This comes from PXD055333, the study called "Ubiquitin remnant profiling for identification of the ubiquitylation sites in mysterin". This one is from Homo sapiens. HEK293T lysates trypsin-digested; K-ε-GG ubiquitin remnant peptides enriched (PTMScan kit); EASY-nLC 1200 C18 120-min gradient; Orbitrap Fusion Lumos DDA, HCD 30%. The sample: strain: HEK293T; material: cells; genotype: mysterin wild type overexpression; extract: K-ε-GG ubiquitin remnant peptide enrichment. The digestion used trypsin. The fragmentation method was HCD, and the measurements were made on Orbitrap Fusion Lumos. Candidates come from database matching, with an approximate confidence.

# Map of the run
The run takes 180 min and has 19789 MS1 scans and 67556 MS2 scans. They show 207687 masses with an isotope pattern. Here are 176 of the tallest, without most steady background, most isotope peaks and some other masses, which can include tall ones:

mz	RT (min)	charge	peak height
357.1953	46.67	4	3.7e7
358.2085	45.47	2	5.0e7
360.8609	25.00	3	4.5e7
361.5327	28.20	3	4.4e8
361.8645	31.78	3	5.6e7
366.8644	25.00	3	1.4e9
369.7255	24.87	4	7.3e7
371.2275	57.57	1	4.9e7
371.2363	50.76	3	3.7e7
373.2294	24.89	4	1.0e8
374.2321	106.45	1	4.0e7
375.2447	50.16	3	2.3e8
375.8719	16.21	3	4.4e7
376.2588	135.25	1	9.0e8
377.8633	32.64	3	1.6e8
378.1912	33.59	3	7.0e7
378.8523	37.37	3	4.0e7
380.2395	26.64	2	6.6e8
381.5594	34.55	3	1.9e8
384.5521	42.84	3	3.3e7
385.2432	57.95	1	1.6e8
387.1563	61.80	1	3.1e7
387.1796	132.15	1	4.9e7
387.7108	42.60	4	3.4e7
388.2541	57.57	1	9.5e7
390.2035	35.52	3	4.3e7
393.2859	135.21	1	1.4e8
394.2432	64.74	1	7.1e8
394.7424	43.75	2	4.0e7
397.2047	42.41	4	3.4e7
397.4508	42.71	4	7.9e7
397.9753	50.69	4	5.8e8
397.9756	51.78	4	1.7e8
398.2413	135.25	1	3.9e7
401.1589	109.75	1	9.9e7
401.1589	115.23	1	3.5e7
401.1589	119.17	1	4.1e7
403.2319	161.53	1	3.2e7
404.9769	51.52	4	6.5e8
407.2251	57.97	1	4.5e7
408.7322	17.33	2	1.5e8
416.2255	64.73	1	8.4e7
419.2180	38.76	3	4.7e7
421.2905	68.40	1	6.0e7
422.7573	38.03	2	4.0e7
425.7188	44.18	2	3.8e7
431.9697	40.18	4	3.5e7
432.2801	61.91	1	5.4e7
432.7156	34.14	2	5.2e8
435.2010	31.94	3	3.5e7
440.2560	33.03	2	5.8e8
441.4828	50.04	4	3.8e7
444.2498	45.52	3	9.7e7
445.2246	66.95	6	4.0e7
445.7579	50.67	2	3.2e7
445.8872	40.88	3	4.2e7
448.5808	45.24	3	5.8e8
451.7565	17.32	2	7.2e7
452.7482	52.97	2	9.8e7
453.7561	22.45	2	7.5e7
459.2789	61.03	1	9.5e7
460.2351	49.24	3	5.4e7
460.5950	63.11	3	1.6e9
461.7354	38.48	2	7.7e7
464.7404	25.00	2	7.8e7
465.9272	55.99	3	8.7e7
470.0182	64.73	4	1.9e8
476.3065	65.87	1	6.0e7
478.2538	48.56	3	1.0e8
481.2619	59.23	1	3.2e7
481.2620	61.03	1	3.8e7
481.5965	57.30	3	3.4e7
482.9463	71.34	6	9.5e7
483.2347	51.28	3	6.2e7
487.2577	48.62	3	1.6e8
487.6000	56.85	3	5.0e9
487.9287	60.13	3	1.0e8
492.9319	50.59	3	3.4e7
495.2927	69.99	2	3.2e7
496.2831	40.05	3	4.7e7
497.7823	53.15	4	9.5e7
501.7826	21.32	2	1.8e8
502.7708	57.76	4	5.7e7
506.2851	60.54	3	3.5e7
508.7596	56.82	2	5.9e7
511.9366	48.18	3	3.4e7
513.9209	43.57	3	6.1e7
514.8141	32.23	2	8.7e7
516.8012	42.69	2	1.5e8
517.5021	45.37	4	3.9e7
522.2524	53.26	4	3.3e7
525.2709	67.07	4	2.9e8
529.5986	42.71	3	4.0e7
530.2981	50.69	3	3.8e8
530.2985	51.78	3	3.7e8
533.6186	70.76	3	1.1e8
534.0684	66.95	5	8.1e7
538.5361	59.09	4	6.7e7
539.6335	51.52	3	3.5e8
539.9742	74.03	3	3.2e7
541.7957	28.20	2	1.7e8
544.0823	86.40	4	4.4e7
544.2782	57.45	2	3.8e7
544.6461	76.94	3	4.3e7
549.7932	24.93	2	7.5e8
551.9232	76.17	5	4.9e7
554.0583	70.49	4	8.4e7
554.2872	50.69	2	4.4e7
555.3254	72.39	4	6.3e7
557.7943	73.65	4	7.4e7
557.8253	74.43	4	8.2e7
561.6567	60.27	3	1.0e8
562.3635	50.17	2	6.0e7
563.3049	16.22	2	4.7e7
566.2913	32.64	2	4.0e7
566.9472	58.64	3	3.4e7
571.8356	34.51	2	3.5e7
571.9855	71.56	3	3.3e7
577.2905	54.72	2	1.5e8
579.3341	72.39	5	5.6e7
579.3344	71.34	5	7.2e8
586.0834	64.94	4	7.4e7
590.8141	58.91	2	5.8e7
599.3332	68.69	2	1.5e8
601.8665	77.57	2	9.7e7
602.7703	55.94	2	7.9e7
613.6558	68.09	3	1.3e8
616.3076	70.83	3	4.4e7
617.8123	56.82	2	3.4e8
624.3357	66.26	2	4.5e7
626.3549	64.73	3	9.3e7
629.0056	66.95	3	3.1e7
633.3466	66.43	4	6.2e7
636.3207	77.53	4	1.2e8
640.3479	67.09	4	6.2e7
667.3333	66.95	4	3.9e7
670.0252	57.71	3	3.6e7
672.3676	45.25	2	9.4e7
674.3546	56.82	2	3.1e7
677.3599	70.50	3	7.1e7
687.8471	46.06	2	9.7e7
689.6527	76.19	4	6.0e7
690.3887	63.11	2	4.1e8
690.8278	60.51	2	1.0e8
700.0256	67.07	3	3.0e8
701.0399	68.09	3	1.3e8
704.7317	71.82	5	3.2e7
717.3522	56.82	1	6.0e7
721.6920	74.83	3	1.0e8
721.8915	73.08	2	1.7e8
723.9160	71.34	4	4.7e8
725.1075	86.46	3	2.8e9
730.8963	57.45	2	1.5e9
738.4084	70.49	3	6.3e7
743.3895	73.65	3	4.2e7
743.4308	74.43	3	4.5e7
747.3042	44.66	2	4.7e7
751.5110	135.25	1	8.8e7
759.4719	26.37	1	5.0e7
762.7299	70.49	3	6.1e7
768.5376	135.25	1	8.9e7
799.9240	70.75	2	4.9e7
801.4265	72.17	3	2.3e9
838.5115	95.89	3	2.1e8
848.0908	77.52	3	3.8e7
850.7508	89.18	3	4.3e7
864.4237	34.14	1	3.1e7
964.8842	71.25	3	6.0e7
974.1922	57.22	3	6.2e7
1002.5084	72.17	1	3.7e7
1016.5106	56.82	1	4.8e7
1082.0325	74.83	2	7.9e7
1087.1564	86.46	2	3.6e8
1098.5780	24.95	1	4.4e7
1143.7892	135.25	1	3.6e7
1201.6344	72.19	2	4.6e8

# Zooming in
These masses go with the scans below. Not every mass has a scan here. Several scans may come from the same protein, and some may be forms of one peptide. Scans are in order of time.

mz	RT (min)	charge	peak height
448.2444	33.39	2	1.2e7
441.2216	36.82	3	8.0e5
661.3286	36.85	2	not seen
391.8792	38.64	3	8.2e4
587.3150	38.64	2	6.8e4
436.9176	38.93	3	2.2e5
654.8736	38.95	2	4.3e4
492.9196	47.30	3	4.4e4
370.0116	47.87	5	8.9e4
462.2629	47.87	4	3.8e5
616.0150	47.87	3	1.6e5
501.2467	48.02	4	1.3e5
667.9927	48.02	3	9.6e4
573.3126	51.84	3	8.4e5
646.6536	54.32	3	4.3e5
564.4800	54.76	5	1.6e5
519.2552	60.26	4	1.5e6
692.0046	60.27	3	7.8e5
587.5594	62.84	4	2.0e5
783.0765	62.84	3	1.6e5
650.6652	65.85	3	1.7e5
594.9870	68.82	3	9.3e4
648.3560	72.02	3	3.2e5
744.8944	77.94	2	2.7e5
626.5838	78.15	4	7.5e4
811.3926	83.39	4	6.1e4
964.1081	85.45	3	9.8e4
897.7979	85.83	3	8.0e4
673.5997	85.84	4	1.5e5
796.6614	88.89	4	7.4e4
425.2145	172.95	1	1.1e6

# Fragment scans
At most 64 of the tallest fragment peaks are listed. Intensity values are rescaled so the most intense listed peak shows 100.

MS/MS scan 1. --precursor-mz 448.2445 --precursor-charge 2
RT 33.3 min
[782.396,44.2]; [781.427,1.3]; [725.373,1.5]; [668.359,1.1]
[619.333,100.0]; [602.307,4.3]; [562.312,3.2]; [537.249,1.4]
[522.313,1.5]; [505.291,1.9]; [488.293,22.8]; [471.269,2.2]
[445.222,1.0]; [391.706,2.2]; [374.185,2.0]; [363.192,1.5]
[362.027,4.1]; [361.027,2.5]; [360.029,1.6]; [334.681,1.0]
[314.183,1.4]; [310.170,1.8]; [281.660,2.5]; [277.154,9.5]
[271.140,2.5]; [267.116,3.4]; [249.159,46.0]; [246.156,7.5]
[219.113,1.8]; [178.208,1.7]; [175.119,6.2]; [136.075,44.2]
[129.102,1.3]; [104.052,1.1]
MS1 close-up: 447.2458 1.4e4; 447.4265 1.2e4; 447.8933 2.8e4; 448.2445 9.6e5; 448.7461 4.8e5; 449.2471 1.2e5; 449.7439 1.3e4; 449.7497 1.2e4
Call: unknown

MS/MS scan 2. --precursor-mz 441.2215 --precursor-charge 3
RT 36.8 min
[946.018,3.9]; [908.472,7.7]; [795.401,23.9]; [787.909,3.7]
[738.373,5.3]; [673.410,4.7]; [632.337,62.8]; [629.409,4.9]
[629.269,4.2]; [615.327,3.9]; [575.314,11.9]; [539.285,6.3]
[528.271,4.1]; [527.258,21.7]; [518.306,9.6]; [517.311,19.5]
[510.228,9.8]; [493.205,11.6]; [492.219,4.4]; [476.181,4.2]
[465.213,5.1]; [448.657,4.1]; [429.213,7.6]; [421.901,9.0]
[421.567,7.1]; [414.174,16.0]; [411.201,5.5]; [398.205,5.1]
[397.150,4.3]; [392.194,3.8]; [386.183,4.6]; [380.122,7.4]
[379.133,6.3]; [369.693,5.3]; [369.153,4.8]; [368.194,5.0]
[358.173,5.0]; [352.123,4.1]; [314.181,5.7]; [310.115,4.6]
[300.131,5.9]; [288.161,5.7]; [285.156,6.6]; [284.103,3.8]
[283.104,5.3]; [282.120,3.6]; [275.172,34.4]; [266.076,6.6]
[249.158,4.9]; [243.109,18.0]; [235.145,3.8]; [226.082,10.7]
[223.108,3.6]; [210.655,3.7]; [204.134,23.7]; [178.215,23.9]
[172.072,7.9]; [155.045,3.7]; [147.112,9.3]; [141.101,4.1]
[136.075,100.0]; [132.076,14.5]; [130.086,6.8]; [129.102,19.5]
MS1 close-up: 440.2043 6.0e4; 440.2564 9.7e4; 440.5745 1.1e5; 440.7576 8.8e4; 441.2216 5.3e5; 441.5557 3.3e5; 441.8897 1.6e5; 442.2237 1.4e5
Call: NQGNLYDK(gg)AGK
P(correct): 99%
Assignments: 129.10 = y1-H2O+ | 130.09 = y1-NH3+ | 136.08 = Y immonium | 147.11 = y1+ | 172.07 = int(GN) | 204.13 = y2+ | 226.08 = b2-NH3+ | 243.11 = b2+ | 275.17 = y3+ | 282.12 = b3-H2O+ | 283.10 = b3-NH3+ | 285.16 = int(GNL) | 300.13 = b3+ | 314.18 = int(K(gg)A) | 358.17 = int(DK(gg)) | 397.15 = b4-NH3+ | 398.21 = y6++ | 414.17 = b4+ | 429.21 = int(DK(gg)A) | 510.23 = b5-NH3+ | 517.31 = y4+ | 527.26 = b5+ | 632.34 = y5+ | 795.40 = y6+

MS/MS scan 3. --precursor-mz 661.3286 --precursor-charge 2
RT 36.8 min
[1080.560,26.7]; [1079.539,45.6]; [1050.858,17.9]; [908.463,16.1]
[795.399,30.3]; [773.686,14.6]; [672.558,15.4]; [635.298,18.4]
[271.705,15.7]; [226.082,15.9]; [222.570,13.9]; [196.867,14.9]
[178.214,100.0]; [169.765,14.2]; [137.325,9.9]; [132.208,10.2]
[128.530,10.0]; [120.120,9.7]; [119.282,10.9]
Call: NQGNLYDK(gg)AGK
P(correct): 45%
Alternatives: NQGNLYDKAGK(gg) (prob. 15%); anything else (prob. 40%)
Same sequence; the site is what is uncertain.
Assignments (first sequence): 226.08 = b2-NH3+ | 795.40 = y6+ | 1079.54 = y9+

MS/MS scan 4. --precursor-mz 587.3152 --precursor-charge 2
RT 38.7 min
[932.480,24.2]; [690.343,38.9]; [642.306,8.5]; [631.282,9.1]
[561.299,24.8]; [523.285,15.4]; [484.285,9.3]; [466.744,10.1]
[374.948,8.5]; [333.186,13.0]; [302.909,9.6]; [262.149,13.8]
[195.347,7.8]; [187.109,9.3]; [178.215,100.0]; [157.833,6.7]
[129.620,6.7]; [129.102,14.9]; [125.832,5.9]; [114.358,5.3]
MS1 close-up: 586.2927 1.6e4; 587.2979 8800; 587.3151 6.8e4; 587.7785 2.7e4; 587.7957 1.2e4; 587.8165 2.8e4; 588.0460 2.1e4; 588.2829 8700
Call: GALK(gg)EEVASR
P(correct): 99%
Assignments: 262.15 = y2+ | 333.19 = y3+ | 466.74 = y7++ | 484.29 = b4+ | 523.29 = y8++ | 561.30 = y5+ | 690.34 = y6+ | 932.48 = y7+

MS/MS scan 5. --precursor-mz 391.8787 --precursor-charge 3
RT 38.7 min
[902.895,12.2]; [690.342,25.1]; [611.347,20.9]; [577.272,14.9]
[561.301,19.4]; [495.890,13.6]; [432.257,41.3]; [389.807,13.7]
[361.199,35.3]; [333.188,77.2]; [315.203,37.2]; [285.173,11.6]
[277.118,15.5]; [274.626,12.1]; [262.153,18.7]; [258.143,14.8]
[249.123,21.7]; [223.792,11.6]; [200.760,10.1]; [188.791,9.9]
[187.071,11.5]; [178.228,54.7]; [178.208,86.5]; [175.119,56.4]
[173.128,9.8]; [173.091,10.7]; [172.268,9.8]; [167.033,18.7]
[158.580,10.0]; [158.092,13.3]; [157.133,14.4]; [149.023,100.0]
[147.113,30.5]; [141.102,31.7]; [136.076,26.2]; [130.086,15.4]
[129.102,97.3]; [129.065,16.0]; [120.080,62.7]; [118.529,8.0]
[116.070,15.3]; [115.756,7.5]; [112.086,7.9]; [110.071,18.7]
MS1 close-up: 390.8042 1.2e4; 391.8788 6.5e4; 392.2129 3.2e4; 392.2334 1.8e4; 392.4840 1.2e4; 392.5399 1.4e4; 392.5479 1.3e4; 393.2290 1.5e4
Same neutral mass as scan 4, in a different charge state and at about the same time. The peaks in common include scan 4's y2+, y3+, y5+ and y6+.
Call: GALK(gg)EEVASR
P(correct): 99%
Assignments: 112.09 = R-NH3 immonium | 129.07 = b2+ | 158.09 = y1-NH3+ | 175.12 = y1+ | 258.14 = int(VAS) | 262.15 = y2+ | 333.19 = y3+ | 432.26 = y4+ | 561.30 = y5+ | 690.34 = y6+

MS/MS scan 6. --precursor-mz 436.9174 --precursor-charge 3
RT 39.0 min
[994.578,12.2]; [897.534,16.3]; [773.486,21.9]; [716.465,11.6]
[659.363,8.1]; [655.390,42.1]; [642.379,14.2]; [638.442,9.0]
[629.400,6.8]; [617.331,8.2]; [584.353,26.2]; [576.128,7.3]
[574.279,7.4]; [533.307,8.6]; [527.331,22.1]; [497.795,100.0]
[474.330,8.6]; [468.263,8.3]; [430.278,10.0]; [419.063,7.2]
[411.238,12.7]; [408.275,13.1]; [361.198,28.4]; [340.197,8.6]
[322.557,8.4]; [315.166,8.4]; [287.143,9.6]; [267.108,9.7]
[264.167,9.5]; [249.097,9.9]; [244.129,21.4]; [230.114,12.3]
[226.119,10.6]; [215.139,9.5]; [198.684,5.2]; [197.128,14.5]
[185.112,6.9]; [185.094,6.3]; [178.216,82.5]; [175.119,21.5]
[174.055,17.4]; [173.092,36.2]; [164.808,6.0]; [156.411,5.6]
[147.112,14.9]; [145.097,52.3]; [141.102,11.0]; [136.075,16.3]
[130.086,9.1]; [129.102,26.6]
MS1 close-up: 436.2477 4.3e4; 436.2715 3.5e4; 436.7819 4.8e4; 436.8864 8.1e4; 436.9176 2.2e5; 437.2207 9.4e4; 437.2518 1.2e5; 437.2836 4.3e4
Call: TAAAPK(gg)AGPGVVR
P(correct): 99%
Assignments: 145.10 = a2+ | 173.09 = b2+ | 175.12 = y1+ | 226.12 = b3-H2O+ | 244.13 = b3+ | 264.17 = y5++ | 315.17 = b4+ | 340.20 = int(PK(gg)) | 411.24 = int(APK(gg)) | 430.28 = y4+ | 497.80 = y9++ | 527.33 = y5+ | 533.31 = y10++ | 584.35 = y6+ | 655.39 = y7+ | 897.53 = y8+ | 994.58 = y9+

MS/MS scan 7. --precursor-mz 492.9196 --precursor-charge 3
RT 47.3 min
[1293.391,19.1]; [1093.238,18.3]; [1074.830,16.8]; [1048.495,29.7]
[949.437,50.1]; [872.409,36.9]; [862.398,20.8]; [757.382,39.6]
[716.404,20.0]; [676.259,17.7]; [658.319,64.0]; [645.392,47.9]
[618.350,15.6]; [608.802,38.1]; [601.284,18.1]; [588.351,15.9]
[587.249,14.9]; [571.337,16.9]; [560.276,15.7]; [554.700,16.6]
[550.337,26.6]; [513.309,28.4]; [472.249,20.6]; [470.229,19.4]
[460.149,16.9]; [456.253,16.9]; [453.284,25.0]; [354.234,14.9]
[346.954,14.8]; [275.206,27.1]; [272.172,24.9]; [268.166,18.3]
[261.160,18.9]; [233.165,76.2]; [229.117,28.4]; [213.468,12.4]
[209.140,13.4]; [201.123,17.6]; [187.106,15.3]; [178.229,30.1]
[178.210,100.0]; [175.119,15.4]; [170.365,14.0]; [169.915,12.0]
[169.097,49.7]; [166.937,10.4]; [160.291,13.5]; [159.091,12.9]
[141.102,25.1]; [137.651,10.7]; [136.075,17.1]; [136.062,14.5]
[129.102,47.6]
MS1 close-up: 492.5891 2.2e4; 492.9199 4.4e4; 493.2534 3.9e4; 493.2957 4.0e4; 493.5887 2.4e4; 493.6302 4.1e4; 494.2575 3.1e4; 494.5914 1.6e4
Call: FLPAVSDENSK(gg)R
P(correct): 99%
Assignments: 175.12 = y1+ | 233.17 = a2+ | 261.16 = b2+ | 560.28 = y9++ | 608.80 = y10++ | 862.40 = y6+ | 949.44 = y7+ | 1048.50 = y8+

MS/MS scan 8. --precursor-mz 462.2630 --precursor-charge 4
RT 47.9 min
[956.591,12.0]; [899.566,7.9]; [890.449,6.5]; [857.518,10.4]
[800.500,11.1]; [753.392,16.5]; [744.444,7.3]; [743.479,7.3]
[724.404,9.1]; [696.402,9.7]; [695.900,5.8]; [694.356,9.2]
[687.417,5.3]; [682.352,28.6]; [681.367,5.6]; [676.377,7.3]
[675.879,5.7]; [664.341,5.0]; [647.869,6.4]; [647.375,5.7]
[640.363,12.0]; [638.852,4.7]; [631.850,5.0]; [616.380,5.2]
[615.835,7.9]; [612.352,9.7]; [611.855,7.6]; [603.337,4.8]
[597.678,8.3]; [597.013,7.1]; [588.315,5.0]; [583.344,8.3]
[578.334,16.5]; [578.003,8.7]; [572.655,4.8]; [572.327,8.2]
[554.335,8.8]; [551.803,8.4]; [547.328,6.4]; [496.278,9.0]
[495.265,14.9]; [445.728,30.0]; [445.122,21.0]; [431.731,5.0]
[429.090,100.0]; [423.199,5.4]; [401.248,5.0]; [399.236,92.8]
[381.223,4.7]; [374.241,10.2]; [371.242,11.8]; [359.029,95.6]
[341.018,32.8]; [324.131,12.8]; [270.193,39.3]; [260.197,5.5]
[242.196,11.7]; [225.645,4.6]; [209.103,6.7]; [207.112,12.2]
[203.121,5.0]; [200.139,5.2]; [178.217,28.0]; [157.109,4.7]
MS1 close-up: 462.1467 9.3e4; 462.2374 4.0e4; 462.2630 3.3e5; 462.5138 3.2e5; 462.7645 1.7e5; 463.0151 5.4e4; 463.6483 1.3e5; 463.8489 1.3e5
Call: RIEPADAHVLQK(gg)NLK
P(correct): 99%
Assignments: 209.10 = int(AH) | 242.20 = a2+ | 260.20 = y2+ | 270.19 = b2+ | 324.13 = int(DAH) | 371.24 = a3+ | 374.24 = y3+ | 381.22 = b3-H2O+ | 399.24 = b3+ | 423.20 = int(DAHV) | 445.73 = b8++ | 495.27 = b9++ | 547.33 = y8++ | 551.80 = b10++ | 615.84 = b11++ | 616.38 = y4+ | 631.85 = y10-NH3++ | 640.36 = y10++ | 664.34 = b6-H2O+ | 675.88 = y11++ | 676.38 = y11++ M+1 | 682.35 = b6+ | 724.40 = y12++ | 744.44 = y5+ | 753.39 = b7+ | 857.52 = y6+ | 890.45 = b8+ | 956.59 = y7+

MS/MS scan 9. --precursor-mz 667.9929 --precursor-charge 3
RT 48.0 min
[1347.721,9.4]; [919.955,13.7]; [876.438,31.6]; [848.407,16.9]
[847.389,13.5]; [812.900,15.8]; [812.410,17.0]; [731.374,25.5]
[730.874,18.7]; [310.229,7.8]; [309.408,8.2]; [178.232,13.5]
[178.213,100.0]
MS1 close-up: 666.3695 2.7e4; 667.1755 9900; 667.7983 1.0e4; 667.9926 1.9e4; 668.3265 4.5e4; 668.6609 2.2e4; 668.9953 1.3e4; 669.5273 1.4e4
Call: YSGAYGASVSDEELK(gg)RR
P(correct): 90%
Assignments: 730.87 = y12++ | 731.37 = y12++ M+1 | 812.41 = y13++ | 876.44 = y15++ | 919.96 = y16++

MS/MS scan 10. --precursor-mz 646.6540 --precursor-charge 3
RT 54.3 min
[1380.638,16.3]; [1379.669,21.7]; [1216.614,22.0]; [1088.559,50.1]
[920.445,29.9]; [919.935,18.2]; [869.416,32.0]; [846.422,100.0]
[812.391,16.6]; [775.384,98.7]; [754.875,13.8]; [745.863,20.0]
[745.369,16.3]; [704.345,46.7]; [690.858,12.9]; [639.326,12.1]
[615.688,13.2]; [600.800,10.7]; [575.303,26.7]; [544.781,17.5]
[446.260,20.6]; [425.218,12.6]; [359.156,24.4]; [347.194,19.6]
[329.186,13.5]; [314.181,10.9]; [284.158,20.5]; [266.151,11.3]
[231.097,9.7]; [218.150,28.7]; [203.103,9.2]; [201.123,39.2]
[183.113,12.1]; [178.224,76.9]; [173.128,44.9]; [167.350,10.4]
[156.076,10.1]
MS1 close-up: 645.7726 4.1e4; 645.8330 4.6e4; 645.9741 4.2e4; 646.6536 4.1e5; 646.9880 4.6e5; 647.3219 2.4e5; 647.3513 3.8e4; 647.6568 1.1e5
Call: VTTEQYQK(gg)AAEEVEAK
P(correct): 99%
Assignments: 173.13 = a2+ | 183.11 = b2-H2O+ | 201.12 = b2+ | 203.10 = int(TT) | 218.15 = y2+ | 231.10 = int(TE) | 284.16 = b3-H2O+ | 314.18 = int(K(gg)A) | 329.19 = y3-H2O+ | 347.19 = y3+ | 359.16 = int(TEQ) | 446.26 = y4+ | 544.78 = y9++ | 575.30 = y5+ | 704.35 = y6+ | 745.37 = y12-H2O++ | 745.86 = y12-NH3++ | 775.38 = y7+ | 846.42 = y8+ | 869.42 = y14++ | 919.94 = y15++ | 920.45 = y15++ M+1 | 1088.56 = y9+ | 1216.61 = y10+ | 1379.67 = y11+

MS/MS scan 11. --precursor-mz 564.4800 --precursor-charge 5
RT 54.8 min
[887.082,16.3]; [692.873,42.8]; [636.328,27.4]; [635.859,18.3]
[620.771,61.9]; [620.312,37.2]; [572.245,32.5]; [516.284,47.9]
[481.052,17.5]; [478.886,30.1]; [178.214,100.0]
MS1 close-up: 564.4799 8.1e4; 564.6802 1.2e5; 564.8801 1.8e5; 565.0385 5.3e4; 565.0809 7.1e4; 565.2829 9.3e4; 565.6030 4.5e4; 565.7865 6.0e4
Call: K(gg)TVTIENHPHLPPPPMC(cam)SVHPC(cam)R
P(correct): 60%
Alternatives: anything else (prob. 40%)
Assignments: 478.89 = y12+++ | 572.25 = y9++ | 620.77 = y10++ | 636.33 = b10++ | 692.87 = b11++

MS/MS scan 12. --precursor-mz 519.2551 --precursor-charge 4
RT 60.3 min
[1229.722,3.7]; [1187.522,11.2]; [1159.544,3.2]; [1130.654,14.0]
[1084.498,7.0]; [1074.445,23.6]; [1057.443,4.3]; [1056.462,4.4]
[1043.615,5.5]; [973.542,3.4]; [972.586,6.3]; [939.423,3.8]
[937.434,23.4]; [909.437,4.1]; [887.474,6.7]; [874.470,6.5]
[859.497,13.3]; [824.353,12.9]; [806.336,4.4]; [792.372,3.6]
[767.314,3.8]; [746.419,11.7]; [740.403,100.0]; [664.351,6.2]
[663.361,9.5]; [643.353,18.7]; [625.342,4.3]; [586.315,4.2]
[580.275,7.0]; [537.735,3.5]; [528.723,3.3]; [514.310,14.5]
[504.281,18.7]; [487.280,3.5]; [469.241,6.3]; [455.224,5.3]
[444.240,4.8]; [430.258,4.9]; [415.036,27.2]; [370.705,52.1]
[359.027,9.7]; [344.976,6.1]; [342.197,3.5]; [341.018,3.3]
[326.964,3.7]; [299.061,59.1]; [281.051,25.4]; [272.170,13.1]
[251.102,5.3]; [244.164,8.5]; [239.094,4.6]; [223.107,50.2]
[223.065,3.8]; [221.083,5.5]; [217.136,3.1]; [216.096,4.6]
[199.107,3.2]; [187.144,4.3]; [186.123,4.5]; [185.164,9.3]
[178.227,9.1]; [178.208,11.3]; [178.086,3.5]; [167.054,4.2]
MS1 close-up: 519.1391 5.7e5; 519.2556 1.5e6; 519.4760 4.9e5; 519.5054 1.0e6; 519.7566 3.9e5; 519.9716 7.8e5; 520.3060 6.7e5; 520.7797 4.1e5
Call: SYGQDHLDTGLFPEK(gg)PR
P(correct): 90%
Assignments: 223.11 = a2+ | 251.10 = b2+ | 272.17 = y2+ | 370.71 = y5++ | 444.24 = y6++ | 469.24 = int(PEK(gg)) | 514.31 = y3+ | 528.72 = b10-H2O++ | 537.74 = b10++ | 625.34 = y4-H2O+ | 643.35 = y4+ | 740.40 = y5+ | 887.47 = y6+ | 1074.45 = b10+ | 1187.52 = b11+

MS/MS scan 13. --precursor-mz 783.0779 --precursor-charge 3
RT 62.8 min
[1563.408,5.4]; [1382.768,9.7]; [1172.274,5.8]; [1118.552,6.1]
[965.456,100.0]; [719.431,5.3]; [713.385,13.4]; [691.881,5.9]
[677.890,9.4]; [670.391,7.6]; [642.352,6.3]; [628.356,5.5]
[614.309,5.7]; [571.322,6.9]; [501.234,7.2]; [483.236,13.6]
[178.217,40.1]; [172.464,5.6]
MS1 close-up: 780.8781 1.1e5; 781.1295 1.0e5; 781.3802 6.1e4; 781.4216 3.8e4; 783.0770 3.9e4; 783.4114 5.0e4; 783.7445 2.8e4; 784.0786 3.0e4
Call: GKEDALVTK(gg)NLVPGESVYGEK
P(correct): 90%
Assignments: 483.24 = y9++ | 501.23 = b5+ | 571.32 = int(TK(gg)NL) | 614.31 = b6+ | 642.35 = b11++ | 691.88 = b12++ | 713.39 = b7+ | 965.46 = y9+ | 1382.77 = b12+

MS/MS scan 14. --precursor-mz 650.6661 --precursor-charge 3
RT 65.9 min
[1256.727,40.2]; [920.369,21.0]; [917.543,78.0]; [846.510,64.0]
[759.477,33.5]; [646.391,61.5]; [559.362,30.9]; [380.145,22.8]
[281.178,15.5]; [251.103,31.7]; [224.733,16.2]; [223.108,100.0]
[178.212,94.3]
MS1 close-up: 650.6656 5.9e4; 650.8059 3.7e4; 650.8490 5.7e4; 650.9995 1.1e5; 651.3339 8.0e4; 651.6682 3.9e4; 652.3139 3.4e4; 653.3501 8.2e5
Call: SYEAQDPEIASLSGK(gg)LK
P(correct): 98%
Assignments: 223.11 = a2+ | 251.10 = b2+ | 380.15 = b3+ | 559.36 = y4+ | 646.39 = y5+ | 759.48 = y6+ | 846.51 = y7+ | 917.54 = y8+ | 920.37 = b8+ | 1256.73 = y11+

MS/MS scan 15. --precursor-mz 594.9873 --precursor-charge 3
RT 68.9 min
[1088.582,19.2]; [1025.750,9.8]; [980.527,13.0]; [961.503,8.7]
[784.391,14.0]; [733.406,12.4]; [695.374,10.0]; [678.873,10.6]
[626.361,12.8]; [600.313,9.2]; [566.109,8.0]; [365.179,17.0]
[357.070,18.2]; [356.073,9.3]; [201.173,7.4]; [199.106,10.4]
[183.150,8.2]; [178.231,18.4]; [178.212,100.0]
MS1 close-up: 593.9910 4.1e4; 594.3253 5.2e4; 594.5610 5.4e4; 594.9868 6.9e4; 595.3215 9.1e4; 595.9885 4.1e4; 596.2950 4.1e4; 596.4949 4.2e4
Call: (pyro)-QVATALQNLQTK(gg)TNR
P(correct): 60%
Alternatives: anything else (prob. 40%)
Assignments: 365.18 = b4-H2O+ | 600.31 = y9-NH3++ | 695.37 = b7+ | 733.41 = y5+ | 1088.58 = y8+

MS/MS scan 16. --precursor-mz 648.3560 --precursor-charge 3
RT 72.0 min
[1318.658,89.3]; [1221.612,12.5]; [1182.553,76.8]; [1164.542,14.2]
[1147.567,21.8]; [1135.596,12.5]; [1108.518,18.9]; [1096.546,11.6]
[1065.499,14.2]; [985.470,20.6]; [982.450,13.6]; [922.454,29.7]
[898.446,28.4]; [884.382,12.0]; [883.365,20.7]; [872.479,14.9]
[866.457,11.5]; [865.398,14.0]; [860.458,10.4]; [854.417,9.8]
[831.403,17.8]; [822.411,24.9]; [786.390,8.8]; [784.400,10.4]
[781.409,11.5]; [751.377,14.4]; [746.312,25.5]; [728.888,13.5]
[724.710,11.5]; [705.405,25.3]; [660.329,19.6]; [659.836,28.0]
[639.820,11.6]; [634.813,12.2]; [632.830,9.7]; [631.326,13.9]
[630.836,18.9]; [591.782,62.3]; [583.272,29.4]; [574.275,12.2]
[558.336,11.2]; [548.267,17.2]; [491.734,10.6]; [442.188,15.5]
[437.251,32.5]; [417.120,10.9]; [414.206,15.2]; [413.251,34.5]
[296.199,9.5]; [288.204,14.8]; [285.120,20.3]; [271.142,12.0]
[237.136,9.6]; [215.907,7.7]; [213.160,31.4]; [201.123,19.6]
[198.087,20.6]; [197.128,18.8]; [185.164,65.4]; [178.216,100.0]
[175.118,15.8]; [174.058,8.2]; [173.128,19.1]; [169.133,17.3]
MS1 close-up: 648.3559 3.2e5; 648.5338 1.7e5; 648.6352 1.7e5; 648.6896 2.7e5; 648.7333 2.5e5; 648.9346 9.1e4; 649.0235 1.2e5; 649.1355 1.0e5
Call: LVLGK(gg)PLGEGC(cam)FGQVVR
P(correct): 99%
Assignments: 175.12 = y1+ | 185.16 = a2+ | 213.16 = b2+ | 413.25 = int(LGK(gg)) | 558.34 = y5+ | 659.84 = y12++ | 705.41 = y6+ | 922.45 = y8+ | 1108.52 = y10+ | 1221.61 = y11+ | 1318.66 = y12+

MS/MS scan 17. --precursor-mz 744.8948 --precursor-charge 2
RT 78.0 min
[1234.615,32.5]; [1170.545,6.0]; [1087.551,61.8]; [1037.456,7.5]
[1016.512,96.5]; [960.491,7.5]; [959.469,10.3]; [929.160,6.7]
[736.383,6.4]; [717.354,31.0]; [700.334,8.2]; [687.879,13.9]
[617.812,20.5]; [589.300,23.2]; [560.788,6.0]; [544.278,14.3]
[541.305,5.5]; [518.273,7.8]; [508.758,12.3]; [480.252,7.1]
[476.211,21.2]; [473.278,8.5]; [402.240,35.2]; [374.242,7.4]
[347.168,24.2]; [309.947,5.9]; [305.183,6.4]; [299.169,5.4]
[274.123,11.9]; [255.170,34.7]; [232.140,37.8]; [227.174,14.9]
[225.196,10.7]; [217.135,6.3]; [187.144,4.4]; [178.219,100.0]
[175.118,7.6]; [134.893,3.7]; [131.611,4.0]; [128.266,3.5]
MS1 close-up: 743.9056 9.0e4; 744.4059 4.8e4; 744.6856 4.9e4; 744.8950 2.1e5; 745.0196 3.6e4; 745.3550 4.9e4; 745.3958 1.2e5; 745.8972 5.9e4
Call: none found

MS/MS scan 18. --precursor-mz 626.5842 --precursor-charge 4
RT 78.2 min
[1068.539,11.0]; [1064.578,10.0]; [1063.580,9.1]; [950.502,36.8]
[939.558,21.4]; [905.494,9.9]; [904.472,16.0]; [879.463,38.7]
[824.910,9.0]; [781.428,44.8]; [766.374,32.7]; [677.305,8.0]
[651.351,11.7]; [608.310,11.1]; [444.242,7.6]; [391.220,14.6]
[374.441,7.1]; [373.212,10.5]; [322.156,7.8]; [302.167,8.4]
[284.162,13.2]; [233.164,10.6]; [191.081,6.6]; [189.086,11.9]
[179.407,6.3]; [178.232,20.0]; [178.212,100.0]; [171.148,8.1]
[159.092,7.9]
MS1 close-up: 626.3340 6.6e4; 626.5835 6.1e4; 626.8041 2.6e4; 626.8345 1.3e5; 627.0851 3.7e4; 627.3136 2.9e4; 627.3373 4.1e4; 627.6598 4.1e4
Call: LVK(gg)GMNFSVVVFDTAPTGHTLR
P(correct): 60%
Alternatives: anything else (prob. 40%)
Assignments: 391.22 = y7++ | 608.31 = y11++ | 781.43 = y7+ | 904.47 = b7+ | 1068.54 = y10+

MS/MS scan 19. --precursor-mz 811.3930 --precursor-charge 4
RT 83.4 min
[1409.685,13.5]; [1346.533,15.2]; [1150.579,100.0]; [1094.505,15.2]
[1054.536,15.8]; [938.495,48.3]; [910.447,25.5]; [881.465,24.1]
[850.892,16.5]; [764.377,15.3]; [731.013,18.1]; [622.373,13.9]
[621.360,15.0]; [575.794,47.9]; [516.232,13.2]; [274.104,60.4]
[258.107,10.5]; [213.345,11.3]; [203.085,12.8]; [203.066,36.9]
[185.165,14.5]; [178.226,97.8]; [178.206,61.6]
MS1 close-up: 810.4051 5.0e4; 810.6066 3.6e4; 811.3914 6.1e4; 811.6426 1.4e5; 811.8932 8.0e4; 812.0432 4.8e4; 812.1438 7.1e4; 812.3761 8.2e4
Call: no confident match

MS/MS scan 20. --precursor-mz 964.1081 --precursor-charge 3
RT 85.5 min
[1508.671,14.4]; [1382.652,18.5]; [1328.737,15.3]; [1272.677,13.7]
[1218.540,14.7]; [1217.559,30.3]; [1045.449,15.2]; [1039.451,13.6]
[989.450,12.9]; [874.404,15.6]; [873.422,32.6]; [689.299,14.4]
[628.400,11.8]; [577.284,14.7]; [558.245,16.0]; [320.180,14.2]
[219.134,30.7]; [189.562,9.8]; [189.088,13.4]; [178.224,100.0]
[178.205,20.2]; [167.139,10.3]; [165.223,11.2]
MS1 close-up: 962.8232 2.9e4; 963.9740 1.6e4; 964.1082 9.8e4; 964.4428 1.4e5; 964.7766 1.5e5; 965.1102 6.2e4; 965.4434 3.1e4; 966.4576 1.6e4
Call: DK(gg)EAMALDGTAYQGSSSTC(cam)ILQETSL
P(correct): 90%
Assignments: 189.09 = int(ST) | 219.13 = y2+ | 320.18 = y3+ | 558.25 = b4+ | 577.28 = y5+ | 689.30 = b5+ | 873.42 = b7+ | 1045.45 = b9+ | 1217.56 = b11+ | 1382.65 = y13+ | 1508.67 = b13+

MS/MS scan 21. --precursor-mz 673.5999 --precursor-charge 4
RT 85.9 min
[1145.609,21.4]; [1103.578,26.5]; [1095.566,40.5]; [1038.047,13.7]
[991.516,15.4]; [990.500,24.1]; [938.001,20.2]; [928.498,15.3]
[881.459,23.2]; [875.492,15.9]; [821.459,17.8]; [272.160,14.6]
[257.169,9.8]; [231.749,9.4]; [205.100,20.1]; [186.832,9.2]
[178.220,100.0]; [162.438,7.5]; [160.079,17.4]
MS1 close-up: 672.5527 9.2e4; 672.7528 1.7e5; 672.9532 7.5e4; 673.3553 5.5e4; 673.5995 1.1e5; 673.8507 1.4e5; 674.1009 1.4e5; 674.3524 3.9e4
Call: MTGLVDEAIDTK(gg)SLLDASEEAIKK
P(correct): 90%
Assignments: 205.10 = a2+ | 272.16 = int(TGL) | 875.49 = y8+ | 881.46 = y15++ | 938.00 = y16++ | 990.50 = y9+ | 1038.05 = y18++ | 1095.57 = y19++ | 1103.58 = y10+

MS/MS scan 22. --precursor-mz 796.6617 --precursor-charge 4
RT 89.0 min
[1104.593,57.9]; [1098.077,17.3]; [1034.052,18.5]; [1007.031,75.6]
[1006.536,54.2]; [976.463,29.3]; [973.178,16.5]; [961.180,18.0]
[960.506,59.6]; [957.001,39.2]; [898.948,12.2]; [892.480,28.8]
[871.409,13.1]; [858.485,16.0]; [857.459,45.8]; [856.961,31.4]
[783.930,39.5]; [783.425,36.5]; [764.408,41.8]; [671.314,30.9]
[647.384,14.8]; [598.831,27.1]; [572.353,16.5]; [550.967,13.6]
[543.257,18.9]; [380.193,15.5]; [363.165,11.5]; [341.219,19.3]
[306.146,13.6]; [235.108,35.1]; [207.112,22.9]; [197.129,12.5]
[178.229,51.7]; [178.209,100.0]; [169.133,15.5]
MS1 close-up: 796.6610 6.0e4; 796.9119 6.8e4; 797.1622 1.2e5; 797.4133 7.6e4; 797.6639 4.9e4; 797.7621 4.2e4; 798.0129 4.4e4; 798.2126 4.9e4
Call: AYAPGGPAYQPVVEAFGTDILHK(gg)DGIINR
P(correct): 90%
Assignments: 207.11 = a2+ | 235.11 = b2+ | 306.15 = b3+ | 341.22 = int(IIN) | 363.17 = int(AYQ) | 380.19 = int(PGGPA) | 543.26 = int(PGGPAY) | 572.35 = y5+ | 783.43 = y13++ | 783.93 = y13++ M+1 | 856.96 = y14++ | 857.46 = y22+++ | 892.48 = y15++ | 957.00 = y16++ | 976.46 = b10+ | 1006.54 = y17++ | 1007.03 = y17++ M+1 | 1104.59 = y19++

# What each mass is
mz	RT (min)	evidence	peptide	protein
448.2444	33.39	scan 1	unassigned	-
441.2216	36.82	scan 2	NQGNLYDK(gg)AGK	STT3B
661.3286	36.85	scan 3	NQGNLYDK(gg)AGK (only a guess)	STT3B, if the peptide is right
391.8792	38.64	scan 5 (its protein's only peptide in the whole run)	GALK(gg)EEVASR	CGN (rests on one peptide)
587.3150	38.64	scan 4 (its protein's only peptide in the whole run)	GALK(gg)EEVASR	CGN (rests on one peptide)
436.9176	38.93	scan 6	TAAAPK(gg)AGPGVVR	MAPRE1
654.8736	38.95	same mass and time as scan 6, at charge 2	TAAAPK(gg)AGPGVVR	MAPRE1
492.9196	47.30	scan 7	FLPAVSDENSK(gg)R	NOP2
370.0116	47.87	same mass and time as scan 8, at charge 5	RIEPADAHVLQK(gg)NLK	NAA50
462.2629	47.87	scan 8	RIEPADAHVLQK(gg)NLK	NAA50
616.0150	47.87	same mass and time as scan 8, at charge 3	RIEPADAHVLQK(gg)NLK	NAA50
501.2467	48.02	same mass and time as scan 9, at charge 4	YSGAYGASVSDEELK(gg)RR	CHCHD3
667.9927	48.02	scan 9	YSGAYGASVSDEELK(gg)RR	CHCHD3
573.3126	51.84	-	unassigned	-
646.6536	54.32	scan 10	VTTEQYQK(gg)AAEEVEAK	CHCHD3
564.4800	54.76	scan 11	K(gg)TVTIENHPHLPPPPMC(cam)SVHPC(cam)R (uncertain)	ATG3, if the peptide is right
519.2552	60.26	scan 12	SYGQDHLDTGLFPEK(gg)PR	SLC5A6
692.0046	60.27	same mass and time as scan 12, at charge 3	SYGQDHLDTGLFPEK(gg)PR	SLC5A6
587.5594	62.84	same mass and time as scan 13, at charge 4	GKEDALVTK(gg)NLVPGESVYGEK	FBL
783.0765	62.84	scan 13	GKEDALVTK(gg)NLVPGESVYGEK	FBL
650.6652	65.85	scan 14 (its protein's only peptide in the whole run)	SYEAQDPEIASLSGK(gg)LK	C12orf57 (rests on one peptide)
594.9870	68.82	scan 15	(pyro)-QVATALQNLQTK(gg)TNR (uncertain)	VCL, if the peptide is right
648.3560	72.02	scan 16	LVLGK(gg)PLGEGC(cam)FGQVVR	FGFR4
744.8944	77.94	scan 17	unassigned	-
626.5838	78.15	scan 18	LVK(gg)GMNFSVVVFDTAPTGHTLR (uncertain)	GET3, if the peptide is right
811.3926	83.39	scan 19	unassigned	-
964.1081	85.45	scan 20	DK(gg)EAMALDGTAYQGSSSTC(cam)ILQETSL	SLC5A6
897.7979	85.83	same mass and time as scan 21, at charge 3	MTGLVDEAIDTK(gg)SLLDASEEAIKK	VCL
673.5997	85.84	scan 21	MTGLVDEAIDTK(gg)SLLDASEEAIKK	VCL
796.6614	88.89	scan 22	AYAPGGPAYQPVVEAFGTDILHK(gg)DGIINR	COASY
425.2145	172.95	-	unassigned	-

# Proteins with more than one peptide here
- Scans 9 and 10: 2 peptides of MICOS complex subunit MIC19 (CHCHD3, Q9NX63). These scans cover residues 49-65 and 158-173 of its 227 residues.
- Scans 12 and 20: 2 peptides of Sodium-dependent multivitamin transporter (SLC5A6, Q9Y289). These scans cover residues 585-601 and 610-635 of its 635 residues.